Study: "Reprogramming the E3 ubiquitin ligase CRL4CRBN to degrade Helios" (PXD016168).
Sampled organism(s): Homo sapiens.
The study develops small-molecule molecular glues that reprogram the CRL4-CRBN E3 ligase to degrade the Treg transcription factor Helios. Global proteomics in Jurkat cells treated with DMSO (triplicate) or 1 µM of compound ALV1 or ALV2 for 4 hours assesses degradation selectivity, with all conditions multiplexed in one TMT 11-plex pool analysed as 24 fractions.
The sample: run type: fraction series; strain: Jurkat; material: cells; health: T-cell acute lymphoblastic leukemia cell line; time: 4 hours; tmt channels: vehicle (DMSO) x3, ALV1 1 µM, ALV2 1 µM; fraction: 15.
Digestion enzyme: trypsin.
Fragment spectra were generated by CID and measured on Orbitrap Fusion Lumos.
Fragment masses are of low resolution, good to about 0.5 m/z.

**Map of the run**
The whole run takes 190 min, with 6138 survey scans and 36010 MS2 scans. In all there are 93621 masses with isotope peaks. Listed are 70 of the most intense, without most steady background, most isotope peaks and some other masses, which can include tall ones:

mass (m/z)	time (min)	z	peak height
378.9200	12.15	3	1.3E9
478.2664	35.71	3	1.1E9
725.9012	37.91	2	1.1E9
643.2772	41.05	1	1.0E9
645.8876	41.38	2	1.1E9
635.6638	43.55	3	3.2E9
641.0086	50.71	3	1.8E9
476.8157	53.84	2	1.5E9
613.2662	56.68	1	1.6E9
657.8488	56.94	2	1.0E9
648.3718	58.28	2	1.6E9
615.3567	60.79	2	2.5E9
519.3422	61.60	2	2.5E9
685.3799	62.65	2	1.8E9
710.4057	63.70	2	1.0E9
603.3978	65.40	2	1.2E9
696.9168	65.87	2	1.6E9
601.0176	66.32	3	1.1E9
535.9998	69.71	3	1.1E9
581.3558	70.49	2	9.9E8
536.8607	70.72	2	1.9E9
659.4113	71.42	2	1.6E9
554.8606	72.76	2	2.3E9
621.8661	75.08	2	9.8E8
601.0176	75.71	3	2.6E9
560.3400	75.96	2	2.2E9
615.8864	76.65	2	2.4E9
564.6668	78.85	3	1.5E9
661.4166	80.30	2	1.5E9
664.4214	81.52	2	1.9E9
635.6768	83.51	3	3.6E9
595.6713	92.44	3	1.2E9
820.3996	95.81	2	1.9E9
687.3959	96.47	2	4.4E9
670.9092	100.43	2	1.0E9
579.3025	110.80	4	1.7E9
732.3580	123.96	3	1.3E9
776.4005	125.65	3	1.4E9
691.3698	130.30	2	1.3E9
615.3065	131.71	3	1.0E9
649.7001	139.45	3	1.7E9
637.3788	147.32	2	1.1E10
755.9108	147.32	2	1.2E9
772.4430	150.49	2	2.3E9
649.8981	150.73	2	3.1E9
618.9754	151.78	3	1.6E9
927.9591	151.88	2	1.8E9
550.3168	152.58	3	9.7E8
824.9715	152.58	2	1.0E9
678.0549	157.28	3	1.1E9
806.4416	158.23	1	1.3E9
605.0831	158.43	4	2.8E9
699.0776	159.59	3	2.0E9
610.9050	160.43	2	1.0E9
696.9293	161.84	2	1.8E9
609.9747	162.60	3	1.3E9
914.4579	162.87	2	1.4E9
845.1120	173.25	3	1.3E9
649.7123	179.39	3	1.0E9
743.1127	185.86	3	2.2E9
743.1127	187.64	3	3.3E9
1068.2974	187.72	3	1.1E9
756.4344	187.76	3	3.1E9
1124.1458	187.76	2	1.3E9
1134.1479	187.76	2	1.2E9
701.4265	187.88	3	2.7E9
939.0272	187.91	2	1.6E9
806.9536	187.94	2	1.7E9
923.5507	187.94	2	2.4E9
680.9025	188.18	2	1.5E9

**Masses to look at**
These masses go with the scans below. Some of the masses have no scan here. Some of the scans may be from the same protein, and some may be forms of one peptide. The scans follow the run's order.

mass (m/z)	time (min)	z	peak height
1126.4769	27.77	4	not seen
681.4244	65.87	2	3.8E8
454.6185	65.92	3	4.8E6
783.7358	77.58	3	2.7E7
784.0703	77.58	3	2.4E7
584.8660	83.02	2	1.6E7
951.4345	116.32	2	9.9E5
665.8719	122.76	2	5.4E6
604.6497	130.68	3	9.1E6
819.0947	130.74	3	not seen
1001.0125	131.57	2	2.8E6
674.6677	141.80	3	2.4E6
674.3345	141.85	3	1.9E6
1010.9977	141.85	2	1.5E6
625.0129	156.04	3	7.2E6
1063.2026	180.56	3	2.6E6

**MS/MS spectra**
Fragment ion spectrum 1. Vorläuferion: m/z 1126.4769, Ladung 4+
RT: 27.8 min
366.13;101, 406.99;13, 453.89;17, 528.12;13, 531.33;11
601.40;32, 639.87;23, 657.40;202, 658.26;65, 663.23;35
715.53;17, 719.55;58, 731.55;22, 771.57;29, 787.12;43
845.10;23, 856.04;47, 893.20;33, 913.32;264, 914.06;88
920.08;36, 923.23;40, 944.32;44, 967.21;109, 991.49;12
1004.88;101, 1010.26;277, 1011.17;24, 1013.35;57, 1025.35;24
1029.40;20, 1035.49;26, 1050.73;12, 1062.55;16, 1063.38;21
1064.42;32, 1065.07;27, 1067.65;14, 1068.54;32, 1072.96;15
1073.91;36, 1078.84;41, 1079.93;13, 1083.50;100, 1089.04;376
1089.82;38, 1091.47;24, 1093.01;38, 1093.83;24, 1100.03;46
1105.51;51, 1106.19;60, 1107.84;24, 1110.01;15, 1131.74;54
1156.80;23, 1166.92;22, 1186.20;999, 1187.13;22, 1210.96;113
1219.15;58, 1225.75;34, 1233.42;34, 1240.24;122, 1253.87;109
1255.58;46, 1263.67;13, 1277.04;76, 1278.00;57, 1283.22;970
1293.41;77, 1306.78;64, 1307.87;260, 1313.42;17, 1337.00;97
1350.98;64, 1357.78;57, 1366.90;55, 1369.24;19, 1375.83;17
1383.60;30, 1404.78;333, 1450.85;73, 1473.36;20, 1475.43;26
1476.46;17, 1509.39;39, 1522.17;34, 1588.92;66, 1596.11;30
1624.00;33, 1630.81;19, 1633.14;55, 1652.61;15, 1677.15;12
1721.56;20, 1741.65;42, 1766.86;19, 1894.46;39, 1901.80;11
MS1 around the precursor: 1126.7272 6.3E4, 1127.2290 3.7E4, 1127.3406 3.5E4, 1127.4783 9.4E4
ID: no peptide assigned

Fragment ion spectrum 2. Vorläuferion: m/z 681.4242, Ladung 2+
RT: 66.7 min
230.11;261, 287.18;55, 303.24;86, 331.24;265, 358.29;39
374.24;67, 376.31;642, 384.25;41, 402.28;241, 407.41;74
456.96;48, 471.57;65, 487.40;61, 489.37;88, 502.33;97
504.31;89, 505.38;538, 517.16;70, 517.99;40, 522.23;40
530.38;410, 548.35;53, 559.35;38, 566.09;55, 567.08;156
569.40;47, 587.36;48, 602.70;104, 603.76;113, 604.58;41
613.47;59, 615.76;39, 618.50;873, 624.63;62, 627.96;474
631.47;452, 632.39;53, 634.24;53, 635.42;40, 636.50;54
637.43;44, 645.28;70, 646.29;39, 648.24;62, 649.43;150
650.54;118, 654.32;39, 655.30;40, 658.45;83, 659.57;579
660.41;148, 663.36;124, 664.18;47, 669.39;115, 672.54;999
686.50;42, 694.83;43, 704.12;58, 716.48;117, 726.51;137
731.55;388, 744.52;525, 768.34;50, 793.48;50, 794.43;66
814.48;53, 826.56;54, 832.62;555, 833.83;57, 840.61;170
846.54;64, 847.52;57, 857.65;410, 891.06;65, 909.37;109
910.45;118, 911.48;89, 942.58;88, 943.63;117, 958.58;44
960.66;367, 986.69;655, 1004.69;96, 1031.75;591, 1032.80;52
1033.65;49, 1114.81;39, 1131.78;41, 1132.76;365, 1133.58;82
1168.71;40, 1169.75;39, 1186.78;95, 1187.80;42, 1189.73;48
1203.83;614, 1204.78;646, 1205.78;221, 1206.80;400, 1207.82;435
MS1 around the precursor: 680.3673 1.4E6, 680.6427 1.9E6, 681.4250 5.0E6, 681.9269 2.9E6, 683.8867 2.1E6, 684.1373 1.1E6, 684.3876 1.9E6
ID: [TMT6plex]-TAQTILEK[TMT6plex]
How sure: secure
Protein: Ribonuclease H2 subunit A (RNASEH2A, O75792)
Annotation: {"y1": 376.31, "y2": 505.38, "y3": 618.50, "y4": 731.55, "y5": 832.62, "y6": 960.66, "y7": 1031.75, "b1": 331.24, "b2": 402.28, "b3": 530.38, "b4": 631.47, "b5": 744.52, "b6": 857.65, "b7": 986.69, "y1-H2O": 358.29, "y2-H2O": 487.40, "y6-H2O": 942.58, "y6-NH3": 943.63, "b2-H2O": 384.25, "b4-H2O": 613.47, "b5-H2O": 726.51, "b6-NH3": 840.61, "a1": 303.24, "a2": 374.24, "a3": 502.33, "a5": 716.48, "precursor-H2O++": 672.54, "b4 M+1": 632.39, "y7 M+1": 1032.80}

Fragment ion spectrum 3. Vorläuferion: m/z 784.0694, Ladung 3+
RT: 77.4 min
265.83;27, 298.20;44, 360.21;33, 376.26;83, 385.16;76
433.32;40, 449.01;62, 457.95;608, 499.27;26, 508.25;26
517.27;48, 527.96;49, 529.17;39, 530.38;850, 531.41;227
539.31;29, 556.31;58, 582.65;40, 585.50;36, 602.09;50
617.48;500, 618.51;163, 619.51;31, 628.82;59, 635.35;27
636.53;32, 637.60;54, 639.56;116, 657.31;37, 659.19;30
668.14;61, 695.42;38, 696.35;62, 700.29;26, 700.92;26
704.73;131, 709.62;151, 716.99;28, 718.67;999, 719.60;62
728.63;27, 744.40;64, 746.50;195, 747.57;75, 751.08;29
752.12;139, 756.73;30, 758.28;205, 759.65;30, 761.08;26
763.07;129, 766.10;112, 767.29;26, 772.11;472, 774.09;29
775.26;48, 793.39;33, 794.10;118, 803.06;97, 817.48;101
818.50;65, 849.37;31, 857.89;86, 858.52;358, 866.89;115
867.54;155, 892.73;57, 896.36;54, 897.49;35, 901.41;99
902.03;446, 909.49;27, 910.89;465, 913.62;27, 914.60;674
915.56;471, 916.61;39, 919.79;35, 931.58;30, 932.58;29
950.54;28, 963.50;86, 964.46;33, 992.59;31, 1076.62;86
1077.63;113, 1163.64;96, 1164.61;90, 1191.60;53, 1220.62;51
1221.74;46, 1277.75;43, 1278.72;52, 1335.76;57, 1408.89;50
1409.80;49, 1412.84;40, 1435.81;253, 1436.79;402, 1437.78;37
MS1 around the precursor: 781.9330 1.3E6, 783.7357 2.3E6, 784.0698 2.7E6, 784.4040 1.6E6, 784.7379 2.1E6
ID: [TMT6plex]-TWTQ[Deamidated]GC[Carbamidomethyl]LSGGGTPAESPGK[TMT6plex]
How sure: favoured
Alternative assignments: [TMT6plex]-TWTQGC[Carbamidomethyl]LSGGGTPAESPGK[TMT6plex] isolated at M+1 (outside chance)
Protein: Rho guanine nucleotide exchange factor 18 (ARHGEF18, Q6ZSZ5)
Annotation, assuming the first: {"y1": 376.26, "y2": 433.32, "y3": 530.38, "y4": 617.48, "y5": 746.50, "y6": 817.48, "y7": 914.60, "y7++": 457.95, "y12++": 637.60, "y14++": 774.09, "y16++": 866.89, "b7": 1077.63, "b10": 1278.72, "b11": 1335.76, "b12": 1436.79, "b12++": 718.67, "b16++": 910.89, "b16-H2O++": 902.03, "b14-H2O++ or y15-NH3++": 794.10, "y3 M+1": 531.41, "y6 M+1": 818.50, "y7 M+1": 915.56, "b12 M+1": 1437.78}

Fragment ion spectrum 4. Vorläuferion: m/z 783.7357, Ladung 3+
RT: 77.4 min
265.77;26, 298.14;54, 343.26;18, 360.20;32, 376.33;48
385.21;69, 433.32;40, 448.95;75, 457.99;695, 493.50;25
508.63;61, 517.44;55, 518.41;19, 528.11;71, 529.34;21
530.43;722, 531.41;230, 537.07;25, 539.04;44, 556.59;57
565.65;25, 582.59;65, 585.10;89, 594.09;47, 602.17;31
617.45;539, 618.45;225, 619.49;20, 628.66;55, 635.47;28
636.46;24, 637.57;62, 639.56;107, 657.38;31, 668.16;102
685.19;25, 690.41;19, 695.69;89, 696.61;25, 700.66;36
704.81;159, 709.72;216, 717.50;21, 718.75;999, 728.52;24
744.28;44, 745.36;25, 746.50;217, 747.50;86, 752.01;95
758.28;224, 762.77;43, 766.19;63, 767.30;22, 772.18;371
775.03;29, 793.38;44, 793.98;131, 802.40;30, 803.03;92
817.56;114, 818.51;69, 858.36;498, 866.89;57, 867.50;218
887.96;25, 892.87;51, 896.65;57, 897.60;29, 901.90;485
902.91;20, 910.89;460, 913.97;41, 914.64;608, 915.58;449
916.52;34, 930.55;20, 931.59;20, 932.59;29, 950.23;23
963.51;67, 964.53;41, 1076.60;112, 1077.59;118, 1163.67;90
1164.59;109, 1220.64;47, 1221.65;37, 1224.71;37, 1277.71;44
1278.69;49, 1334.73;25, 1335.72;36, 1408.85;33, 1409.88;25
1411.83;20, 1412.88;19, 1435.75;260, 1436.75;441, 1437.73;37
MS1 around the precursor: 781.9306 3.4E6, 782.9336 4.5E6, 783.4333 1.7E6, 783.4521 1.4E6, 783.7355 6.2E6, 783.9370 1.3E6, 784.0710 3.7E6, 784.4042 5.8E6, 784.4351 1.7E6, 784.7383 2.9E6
ID: [TMT6plex]-TWTQGC[Carbamidomethyl]LSGGGTPAESPGK[TMT6plex]
How sure: secure
Protein: Rho guanine nucleotide exchange factor 18 (ARHGEF18, Q6ZSZ5)
Annotation: {"y1": 376.33, "y2": 433.32, "y3": 530.43, "y3++": 265.77, "y4": 617.45, "y6": 817.56, "y7": 914.64, "y7++": 457.99, "y9++": 537.07, "y12++": 637.57, "b2": 517.44, "b6": 963.51, "b7": 1076.60, "b8": 1163.67, "b9": 1220.64, "b10": 1277.71, "b10++": 639.56, "b11": 1334.73, "b11++": 668.16, "b12": 1435.75, "b12++": 718.75, "b16++": 910.89, "y7-H2O": 896.65, "y11-H2O++": 585.10, "y5 or b4": 746.50, "b2 M+1": 518.41, "y3 M+1": 531.41, "y6 M+1": 818.51, "y7 M+1": 915.58, "b6 M+1": 964.53, "b9 M+1": 1221.65}

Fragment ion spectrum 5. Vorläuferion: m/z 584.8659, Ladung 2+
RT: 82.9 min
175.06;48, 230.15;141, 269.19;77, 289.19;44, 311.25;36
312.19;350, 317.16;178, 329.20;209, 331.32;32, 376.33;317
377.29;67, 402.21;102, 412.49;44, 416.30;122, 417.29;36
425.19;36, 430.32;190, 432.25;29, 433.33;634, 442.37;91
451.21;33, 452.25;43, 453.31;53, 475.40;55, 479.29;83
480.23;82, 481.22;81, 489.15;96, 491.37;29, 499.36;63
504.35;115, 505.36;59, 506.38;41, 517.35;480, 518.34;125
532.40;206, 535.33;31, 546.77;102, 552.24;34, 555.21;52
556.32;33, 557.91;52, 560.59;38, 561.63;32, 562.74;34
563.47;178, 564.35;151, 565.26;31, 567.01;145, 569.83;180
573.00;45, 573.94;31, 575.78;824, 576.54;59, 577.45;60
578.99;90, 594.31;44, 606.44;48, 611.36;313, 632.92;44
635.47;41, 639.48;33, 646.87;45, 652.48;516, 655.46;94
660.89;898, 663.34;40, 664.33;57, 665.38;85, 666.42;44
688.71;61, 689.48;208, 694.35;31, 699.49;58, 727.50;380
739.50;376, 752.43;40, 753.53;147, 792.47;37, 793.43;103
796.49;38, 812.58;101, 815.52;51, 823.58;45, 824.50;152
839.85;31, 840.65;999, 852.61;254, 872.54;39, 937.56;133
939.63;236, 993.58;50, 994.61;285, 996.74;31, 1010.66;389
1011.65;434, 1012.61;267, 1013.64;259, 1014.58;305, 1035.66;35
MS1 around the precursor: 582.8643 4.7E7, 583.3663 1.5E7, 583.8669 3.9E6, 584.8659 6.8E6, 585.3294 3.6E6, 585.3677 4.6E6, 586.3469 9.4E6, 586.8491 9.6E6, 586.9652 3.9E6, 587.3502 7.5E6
ID: [TMT6plex]-SLSPILPGR
How sure: secure
Protein: Rho guanine nucleotide exchange factor 18 (ARHGEF18, Q6ZSZ5)
Annotation: {"y1": 175.06, "y3": 329.20, "y4": 442.37, "y6": 652.48, "y7": 739.50, "y8": 852.61, "b1": 317.16, "b2": 430.32, "b3": 517.35, "b5": 727.50, "b6": 840.65, "b7": 937.56, "b8": 994.61, "y3-H2O": 311.25, "y3-NH3": 312.19, "y6-NH3": 635.47, "b3-H2O": 499.36, "a1": 289.19, "a2": 402.21, "a5": 699.49, "a6": 812.58, "precursor-H2O++": 575.78, "b3 M+1": 518.34}

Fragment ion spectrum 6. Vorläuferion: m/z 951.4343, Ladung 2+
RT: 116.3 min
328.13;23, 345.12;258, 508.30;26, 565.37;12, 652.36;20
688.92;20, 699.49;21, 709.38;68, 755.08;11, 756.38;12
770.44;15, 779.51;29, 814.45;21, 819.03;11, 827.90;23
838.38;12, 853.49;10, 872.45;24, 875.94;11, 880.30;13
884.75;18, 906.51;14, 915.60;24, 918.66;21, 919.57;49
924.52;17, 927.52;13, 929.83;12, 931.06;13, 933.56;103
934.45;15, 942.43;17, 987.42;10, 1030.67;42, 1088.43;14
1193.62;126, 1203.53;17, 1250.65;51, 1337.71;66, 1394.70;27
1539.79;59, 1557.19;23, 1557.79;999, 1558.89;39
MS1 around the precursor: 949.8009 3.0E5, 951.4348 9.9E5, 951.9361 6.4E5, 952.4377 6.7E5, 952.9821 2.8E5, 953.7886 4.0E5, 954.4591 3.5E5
ID: [TMT6plex]-LQDLDTDYGSGYPND
How sure: secure
Protein: Ribonuclease H2 subunit A (RNASEH2A, O75792)
Annotation: {"y3": 345.12, "y4": 508.30, "y6": 652.36, "y7": 709.38, "y8": 872.45, "b4": 699.49, "b5": 814.45, "b6": 915.60, "b7": 1030.67, "b8": 1193.62, "b9": 1250.65, "b10": 1337.71, "b11": 1394.70, "b12": 1557.79, "y3-NH3": 328.13, "b12-H2O": 1539.79, "b12 M+1": 1558.89}

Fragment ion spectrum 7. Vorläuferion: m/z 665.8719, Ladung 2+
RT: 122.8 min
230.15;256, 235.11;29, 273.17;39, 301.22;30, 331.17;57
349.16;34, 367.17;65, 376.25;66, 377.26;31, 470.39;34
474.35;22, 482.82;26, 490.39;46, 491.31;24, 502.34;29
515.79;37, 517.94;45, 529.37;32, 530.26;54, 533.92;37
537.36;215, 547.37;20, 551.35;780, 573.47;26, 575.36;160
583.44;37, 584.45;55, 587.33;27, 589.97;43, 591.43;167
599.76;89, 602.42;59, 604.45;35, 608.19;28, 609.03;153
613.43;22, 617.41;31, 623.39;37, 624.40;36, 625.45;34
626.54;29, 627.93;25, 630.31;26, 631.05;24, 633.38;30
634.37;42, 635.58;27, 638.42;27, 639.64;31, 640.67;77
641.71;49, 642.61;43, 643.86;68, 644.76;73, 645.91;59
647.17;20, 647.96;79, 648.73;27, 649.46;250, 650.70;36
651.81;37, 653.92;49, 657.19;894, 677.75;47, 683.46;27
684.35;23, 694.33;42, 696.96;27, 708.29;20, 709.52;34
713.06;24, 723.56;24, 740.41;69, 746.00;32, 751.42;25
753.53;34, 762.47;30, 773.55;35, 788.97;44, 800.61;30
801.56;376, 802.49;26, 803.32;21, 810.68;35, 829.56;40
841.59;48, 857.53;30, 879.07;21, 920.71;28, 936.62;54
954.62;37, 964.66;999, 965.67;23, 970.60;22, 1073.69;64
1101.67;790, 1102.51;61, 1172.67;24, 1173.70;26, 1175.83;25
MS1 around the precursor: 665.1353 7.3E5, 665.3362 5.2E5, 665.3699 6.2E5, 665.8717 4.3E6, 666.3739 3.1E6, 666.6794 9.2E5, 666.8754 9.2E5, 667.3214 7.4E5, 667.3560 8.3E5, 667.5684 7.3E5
ID: [TMT6plex]-FLTPIYHPN
How sure: secure
Protein: Ubiquitin-conjugating enzyme E2 T (UBE2T, Q9NPD8)
Annotation: {"y2": 230.15, "y3": 367.17, "y4": 530.26, "y6": 740.41, "y8": 954.62, "b2": 490.39, "b3": 591.43, "b5": 801.56, "b6": 964.66, "b7": 1101.67, "b7++": 551.35, "b8++": 599.76, "b3-H2O": 573.47, "precursor-H2O++": 657.19, "b5 M+1": 802.49, "b6 M+1": 965.67, "b7 M+1": 1102.51}

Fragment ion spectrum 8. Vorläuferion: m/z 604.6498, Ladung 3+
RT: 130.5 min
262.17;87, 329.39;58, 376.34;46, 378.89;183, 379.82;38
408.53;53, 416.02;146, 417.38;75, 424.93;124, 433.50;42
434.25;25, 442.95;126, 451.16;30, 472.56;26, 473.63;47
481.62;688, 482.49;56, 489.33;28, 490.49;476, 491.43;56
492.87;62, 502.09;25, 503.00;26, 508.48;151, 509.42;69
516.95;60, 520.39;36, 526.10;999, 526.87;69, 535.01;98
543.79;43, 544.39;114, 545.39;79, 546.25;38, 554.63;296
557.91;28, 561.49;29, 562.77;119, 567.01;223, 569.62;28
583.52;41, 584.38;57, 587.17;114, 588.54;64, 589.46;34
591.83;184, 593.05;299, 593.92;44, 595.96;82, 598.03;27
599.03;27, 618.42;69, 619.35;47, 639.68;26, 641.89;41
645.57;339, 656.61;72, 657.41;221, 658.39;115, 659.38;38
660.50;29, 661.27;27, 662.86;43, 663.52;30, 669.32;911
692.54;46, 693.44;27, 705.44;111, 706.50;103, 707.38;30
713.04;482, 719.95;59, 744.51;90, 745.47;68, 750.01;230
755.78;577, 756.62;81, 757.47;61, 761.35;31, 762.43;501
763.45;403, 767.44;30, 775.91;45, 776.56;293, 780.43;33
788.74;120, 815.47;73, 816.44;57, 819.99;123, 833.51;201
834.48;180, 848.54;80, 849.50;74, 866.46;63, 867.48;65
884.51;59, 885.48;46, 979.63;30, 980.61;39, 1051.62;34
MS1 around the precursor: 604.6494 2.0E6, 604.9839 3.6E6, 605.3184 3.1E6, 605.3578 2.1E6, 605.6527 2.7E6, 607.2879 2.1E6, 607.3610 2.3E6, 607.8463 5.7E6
ID: [TMT6plex]-DSLFSSLAGSQDLSR
How sure: secure
Protein: Rho guanine nucleotide exchange factor 18 (ARHGEF18, Q6ZSZ5)
Annotation: {"y2": 262.17, "y5": 618.42, "y6": 705.44, "y7": 762.43, "y8": 833.51, "b4": 692.54, "b6": 866.46, "b7": 979.63, "b8++": 526.10, "b9++": 554.63, "y10-H2O++": 508.48, "b6-H2O": 848.54, "b7-H2O++": 481.62, "b7++ or y4": 490.49, "b4 M+1": 693.44}

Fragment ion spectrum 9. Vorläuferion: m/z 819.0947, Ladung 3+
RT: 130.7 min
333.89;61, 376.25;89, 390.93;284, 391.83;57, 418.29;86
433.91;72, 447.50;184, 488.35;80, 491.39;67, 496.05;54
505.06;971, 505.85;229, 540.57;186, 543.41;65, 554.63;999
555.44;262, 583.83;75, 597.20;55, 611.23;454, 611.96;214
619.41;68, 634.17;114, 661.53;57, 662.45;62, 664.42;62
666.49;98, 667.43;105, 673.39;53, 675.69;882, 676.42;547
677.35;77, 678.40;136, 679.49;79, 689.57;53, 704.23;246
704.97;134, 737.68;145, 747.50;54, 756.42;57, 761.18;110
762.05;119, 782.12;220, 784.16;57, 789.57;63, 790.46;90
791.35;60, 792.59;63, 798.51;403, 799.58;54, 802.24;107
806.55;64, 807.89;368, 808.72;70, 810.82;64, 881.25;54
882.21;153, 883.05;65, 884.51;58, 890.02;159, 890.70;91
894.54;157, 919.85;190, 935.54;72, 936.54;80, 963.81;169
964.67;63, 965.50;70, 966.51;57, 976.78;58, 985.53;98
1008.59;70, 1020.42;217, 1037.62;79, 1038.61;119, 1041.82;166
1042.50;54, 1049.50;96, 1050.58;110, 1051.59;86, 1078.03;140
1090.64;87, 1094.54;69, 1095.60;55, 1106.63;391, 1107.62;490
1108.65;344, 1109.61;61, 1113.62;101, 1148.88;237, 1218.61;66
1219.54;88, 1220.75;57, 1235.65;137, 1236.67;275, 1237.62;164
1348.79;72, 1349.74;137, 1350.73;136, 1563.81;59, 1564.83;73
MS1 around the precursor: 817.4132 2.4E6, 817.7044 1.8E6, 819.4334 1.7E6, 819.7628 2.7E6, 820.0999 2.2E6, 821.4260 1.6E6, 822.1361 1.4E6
ID: none found

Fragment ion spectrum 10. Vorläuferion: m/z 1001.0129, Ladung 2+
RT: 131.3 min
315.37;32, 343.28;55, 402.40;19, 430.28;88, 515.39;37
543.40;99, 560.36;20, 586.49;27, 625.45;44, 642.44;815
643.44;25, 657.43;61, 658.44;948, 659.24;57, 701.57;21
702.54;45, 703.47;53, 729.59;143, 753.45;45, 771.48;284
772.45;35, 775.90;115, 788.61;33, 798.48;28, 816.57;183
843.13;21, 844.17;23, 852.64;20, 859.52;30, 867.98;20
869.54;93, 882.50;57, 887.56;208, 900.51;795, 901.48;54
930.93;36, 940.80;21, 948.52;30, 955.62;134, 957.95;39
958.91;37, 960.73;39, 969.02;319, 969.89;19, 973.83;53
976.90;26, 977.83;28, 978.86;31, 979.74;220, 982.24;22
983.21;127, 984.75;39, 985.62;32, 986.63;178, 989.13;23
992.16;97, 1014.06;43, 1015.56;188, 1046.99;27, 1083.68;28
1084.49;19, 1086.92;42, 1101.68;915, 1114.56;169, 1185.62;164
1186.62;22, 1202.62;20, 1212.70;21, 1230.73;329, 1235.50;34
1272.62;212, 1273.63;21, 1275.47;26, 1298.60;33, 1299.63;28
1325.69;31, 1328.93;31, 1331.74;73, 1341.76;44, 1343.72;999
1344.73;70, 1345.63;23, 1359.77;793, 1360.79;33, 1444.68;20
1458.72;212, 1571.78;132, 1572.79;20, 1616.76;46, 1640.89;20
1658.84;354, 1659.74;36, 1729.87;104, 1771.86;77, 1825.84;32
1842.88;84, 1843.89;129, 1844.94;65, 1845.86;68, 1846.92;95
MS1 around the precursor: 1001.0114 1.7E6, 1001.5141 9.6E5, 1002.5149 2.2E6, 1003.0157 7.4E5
ID: [TMT6plex]-LSLDASAVDEEPC[Carbamidomethyl]LPR
How sure: secure
Protein: Rho guanine nucleotide exchange factor 18 (ARHGEF18, Q6ZSZ5)
Annotation: {"y5": 642.44, "y6": 771.48, "y7": 900.51, "y8": 1015.56, "y9": 1114.56, "y10": 1185.62, "y11": 1272.62, "y12": 1343.72, "y13": 1458.72, "y14": 1571.78, "y15": 1658.84, "b1": 343.28, "b2": 430.28, "b3": 543.40, "b4": 658.44, "b5": 729.59, "b6": 816.57, "b7": 887.56, "b8": 986.63, "b9": 1101.68, "b10": 1230.73, "b11": 1359.77, "b13": 1616.76, "b14": 1729.87, "y5-NH3": 625.45, "y6-H2O": 753.45, "y7-H2O": 882.50, "y12-H2O": 1325.69, "y15-H2O": 1640.89, "b6-H2O": 798.48, "b7-H2O": 869.54, "b9-H2O": 1083.68, "b10-H2O": 1212.70, "b11-H2O": 1341.76, "a1": 315.37, "a2": 402.40, "a3": 515.39, "a5": 701.57, "a6": 788.61, "a7": 859.52, "a11": 1331.74, "precursor-H2O++": 992.16, "y5 M+1": 643.44, "y6 M+1": 772.45, "y7 M+1": 901.48, "b9-H2O M+1": 1084.49, "y10 M+1": 1186.62, "y11 M+1": 1273.63, "y12 M+1": 1344.73, "b11 M+1": 1360.79, "y14 M+1": 1572.79, "y15 M+1": 1659.74}

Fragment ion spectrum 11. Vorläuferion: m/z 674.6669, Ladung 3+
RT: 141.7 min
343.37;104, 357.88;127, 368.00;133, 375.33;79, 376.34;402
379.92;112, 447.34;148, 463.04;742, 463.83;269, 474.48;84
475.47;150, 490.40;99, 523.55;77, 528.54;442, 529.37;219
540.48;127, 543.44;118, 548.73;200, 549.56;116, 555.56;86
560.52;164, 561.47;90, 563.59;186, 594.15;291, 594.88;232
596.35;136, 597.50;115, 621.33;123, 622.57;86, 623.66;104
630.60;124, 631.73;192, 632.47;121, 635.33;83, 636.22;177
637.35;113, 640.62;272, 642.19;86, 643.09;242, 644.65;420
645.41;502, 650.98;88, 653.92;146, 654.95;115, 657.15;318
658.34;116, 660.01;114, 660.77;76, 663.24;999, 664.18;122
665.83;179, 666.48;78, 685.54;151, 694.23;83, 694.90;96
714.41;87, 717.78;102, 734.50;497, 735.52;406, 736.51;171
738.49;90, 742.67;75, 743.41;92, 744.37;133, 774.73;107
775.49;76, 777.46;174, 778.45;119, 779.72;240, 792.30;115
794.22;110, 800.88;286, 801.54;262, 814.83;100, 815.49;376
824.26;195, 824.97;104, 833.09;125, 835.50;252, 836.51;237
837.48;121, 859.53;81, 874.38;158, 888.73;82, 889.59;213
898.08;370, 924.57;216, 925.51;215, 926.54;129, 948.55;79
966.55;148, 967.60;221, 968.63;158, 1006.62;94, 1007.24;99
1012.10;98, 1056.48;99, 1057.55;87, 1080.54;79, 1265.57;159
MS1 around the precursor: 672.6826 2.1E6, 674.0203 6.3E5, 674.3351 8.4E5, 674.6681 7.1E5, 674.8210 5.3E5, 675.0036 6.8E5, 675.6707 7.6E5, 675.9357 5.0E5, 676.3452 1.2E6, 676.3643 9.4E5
ID: [TMT6plex]-TAC[Carbamidomethyl]TN[Deamidated]FMMTPYVVTR
How sure: favoured
Alternative assignments: [TMT6plex]-TAC[Carbamidomethyl]TNFMMTPYVVTR isolated at M+1 (outside chance)
Protein: Mitogen-activated protein kinase 9 (MAPK9, P45984)
Annotation, assuming the first: {"y3": 375.33, "y4": 474.48, "y6": 734.50, "y7": 835.50, "y8": 966.55, "b4": 663.24, "b7": 1056.48, "b7++": 528.54, "b9++": 644.65, "b14++": 924.57, "y8-H2O": 948.55, "y9-NH3": 1080.54, "b12-H2O++": 815.49, "b4 M+1": 664.18}

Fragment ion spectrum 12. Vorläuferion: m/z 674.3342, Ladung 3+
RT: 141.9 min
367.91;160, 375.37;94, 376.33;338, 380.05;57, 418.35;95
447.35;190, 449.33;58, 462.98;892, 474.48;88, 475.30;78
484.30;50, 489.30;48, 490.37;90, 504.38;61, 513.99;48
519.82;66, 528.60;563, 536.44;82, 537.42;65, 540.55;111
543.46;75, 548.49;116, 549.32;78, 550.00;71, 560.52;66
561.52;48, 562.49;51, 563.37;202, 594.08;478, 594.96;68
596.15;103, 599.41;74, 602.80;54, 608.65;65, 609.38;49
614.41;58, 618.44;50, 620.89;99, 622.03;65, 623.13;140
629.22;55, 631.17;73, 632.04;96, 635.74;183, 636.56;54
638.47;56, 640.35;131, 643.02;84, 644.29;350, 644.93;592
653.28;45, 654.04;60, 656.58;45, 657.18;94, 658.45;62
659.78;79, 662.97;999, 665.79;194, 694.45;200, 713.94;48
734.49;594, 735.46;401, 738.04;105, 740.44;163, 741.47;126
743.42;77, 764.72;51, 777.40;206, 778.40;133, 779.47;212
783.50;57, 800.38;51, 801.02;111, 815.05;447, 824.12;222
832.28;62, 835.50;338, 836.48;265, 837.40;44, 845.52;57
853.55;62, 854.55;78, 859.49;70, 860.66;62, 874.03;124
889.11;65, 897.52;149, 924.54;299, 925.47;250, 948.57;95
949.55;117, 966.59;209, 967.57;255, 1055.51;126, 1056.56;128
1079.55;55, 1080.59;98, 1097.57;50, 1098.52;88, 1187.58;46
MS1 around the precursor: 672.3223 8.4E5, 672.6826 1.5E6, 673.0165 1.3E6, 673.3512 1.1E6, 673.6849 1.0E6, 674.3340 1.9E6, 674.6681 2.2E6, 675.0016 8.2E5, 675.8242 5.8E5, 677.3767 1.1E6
ID: [TMT6plex]-TAC[Carbamidomethyl]TNFMMTPYVVTR
How sure: secure
Protein: Mitogen-activated protein kinase 9 (MAPK9, P45984)
Annotation: {"y3": 375.37, "y4": 474.48, "y6": 734.49, "y6++": 367.91, "y7": 835.50, "y7++": 418.35, "y8": 966.59, "y9": 1097.57, "y10++": 623.13, "b5": 777.40, "b6": 924.54, "b6++": 462.98, "b7": 1055.51, "b7++": 528.60, "b8++": 594.08, "b9++": 644.29, "b12++": 824.12, "y8-H2O": 948.57, "y8-NH3": 949.55, "y9-NH3": 1080.59, "b12-H2O++": 815.05, "b5 M+1": 778.40}

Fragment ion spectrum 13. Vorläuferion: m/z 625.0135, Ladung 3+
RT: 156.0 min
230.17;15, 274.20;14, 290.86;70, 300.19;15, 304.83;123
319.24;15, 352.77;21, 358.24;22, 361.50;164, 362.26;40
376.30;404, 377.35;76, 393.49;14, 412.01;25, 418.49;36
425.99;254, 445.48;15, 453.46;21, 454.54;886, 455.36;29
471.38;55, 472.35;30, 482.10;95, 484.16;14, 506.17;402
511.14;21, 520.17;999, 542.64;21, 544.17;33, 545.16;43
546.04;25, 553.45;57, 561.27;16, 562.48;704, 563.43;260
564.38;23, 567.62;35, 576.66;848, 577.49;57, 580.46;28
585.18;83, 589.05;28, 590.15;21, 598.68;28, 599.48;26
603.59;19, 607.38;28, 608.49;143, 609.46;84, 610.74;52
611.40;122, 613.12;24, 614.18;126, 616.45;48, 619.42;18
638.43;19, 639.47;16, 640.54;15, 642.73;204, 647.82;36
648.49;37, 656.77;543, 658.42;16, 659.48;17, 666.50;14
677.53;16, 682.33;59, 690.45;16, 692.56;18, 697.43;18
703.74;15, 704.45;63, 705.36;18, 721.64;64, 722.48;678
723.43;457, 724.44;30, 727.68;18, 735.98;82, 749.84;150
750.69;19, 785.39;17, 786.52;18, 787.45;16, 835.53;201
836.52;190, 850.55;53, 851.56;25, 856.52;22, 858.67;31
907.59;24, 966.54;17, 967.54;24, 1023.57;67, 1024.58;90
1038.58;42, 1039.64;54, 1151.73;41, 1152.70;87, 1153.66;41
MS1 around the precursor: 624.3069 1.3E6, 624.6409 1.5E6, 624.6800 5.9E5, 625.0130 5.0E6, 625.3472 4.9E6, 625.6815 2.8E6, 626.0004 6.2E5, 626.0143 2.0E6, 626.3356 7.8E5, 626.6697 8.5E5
ID: [TMT6plex]-QLHLEGMLC[Carbamidomethyl]WK[TMT6plex]
How sure: secure
Protein: Rho guanine nucleotide exchange factor 18 (ARHGEF18, Q6ZSZ5)
Annotation: {"y1": 376.30, "y2": 562.48, "y3": 722.48, "y4": 835.53, "y6": 1023.57, "y7": 1152.70, "y10+++": 506.17, "b1": 358.24, "b2": 471.38, "b3": 608.49, "b3++": 304.83, "b4": 721.64, "b4++": 361.50, "b5": 850.55, "b5++": 425.99, "b6": 907.59, "b6++": 454.54, "b7": 1038.58, "b7++": 520.17, "b8": 1151.73, "b8++": 576.66, "b9++": 656.77, "b2-H2O": 453.46, "a3": 580.46, "y1 M+1": 377.35, "y2 M+1": 563.43, "b5 M+1": 851.56, "y7 M+1": 1153.66}

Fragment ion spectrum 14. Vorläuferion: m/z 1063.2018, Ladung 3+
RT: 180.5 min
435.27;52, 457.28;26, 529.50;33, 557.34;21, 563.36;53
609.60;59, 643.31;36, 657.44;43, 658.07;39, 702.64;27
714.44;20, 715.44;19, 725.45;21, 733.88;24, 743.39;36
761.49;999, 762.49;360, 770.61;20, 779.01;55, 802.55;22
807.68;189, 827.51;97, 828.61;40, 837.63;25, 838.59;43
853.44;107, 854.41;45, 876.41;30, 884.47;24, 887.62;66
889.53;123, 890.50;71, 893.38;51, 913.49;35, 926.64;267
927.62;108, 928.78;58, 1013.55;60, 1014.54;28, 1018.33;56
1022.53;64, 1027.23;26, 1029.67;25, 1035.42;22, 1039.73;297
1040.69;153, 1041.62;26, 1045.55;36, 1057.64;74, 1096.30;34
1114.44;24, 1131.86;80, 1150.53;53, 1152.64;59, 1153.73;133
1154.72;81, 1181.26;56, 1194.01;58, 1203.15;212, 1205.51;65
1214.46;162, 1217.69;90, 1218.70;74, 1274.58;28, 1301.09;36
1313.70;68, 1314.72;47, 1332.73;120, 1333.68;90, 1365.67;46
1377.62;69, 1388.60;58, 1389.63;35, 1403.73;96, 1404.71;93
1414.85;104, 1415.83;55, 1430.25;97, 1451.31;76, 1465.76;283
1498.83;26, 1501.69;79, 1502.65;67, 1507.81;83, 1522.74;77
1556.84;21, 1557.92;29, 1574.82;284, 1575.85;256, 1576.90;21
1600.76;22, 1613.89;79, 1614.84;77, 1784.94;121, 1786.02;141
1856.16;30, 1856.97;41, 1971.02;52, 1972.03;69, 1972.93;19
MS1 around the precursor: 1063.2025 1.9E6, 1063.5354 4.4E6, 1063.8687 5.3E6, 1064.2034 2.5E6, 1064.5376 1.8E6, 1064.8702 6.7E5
ID: [TMT6plex]-IEQNLVLNC[Carbamidomethyl]TC[Carbamidomethyl]PIADC[Carbamidomethyl]PAQPTGAFIR
How sure: secure
Protein: Cullin-9 (CUL9, Q8IWT3)
Annotation: {"y3": 435.27, "y5": 563.36, "y7": 761.49, "y8": 889.53, "y10": 1057.64, "y11": 1217.69, "y12": 1332.73, "y13": 1403.73, "y13++": 702.64, "y15": 1613.89, "y15++": 807.68, "y16++": 887.62, "y21++": 1181.26, "b4": 714.44, "b5": 827.51, "b6": 926.64, "b7": 1039.73, "b8": 1153.73, "b10": 1414.85, "b11": 1574.82, "b13": 1784.94, "b14": 1856.16, "b15": 1971.02, "b19++": 1214.46, "y17-H2O": 1856.97, "b11-H2O": 1556.84, "y7 M+1": 762.49, "b5 M+1": 828.61, "y8 M+1": 890.50, "b6 M+1": 927.62, "b7 M+1": 1040.69, "b8 M+1": 1154.72, "y11 M+1": 1218.70, "y12 M+1": 1333.68, "y13 M+1": 1404.71, "b10 M+1": 1415.83, "b11 M+1": 1575.85, "y15 M+1": 1614.84, "b13 M+1": 1786.02, "b15 M+1": 1972.03}

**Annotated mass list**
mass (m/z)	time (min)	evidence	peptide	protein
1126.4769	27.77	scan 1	no label	-
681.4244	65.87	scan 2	[TMT6plex]-TAQTILEK[TMT6plex]	RNASEH2A
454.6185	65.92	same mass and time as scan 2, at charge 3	[TMT6plex]-TAQTILEK[TMT6plex]	RNASEH2A
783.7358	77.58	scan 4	[TMT6plex]-TWTQGC[Carbamidomethyl]LSGGGTPAESPGK[TMT6plex]	ARHGEF18
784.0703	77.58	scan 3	[TMT6plex]-TWTQ[Deamidated]GC[Carbamidomethyl]LSGGGTPAESPGK[TMT6plex] (uncertain)	ARHGEF18
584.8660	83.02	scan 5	[TMT6plex]-SLSPILPGR	ARHGEF18
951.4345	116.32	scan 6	[TMT6plex]-LQDLDTDYGSGYPND	RNASEH2A
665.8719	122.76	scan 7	[TMT6plex]-FLTPIYHPN	UBE2T
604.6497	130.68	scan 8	[TMT6plex]-DSLFSSLAGSQDLSR	ARHGEF18
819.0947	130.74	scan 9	no label	-
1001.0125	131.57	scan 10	[TMT6plex]-LSLDASAVDEEPC[Carbamidomethyl]LPR	ARHGEF18
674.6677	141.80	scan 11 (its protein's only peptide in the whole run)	[TMT6plex]-TAC[Carbamidomethyl]TN[Deamidated]FMMTPYVVTR (uncertain)	MAPK9 (rests on one peptide)
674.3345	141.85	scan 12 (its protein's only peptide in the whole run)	[TMT6plex]-TAC[Carbamidomethyl]TNFMMTPYVVTR	MAPK9 (rests on one peptide)
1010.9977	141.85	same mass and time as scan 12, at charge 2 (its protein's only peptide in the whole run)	[TMT6plex]-TAC[Carbamidomethyl]TNFMMTPYVVTR	MAPK9 (rests on one peptide)
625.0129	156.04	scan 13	[TMT6plex]-QLHLEGMLC[Carbamidomethyl]WK[TMT6plex]	ARHGEF18
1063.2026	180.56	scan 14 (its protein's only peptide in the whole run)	[TMT6plex]-IEQNLVLNC[Carbamidomethyl]TC[Carbamidomethyl]PIADC[Carbamidomethyl]PAQPTGAFIR	CUL9 (rests on one peptide)

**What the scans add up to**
- Scans 2 and 6: 2 peptides of Ribonuclease H2 subunit A (RNASEH2A, O75792). These scans cover residues 199-213 and 240-247 of its 299 residues.
- Scans 3, 4, 5, 8, 10 and 13: 5 peptides of Rho guanine nucleotide exchange factor 18 (ARHGEF18, Q6ZSZ5). These scans cover residues 62-76, 93-108, 124-142, 684-694 and 1289-1297 of its 1361 residues.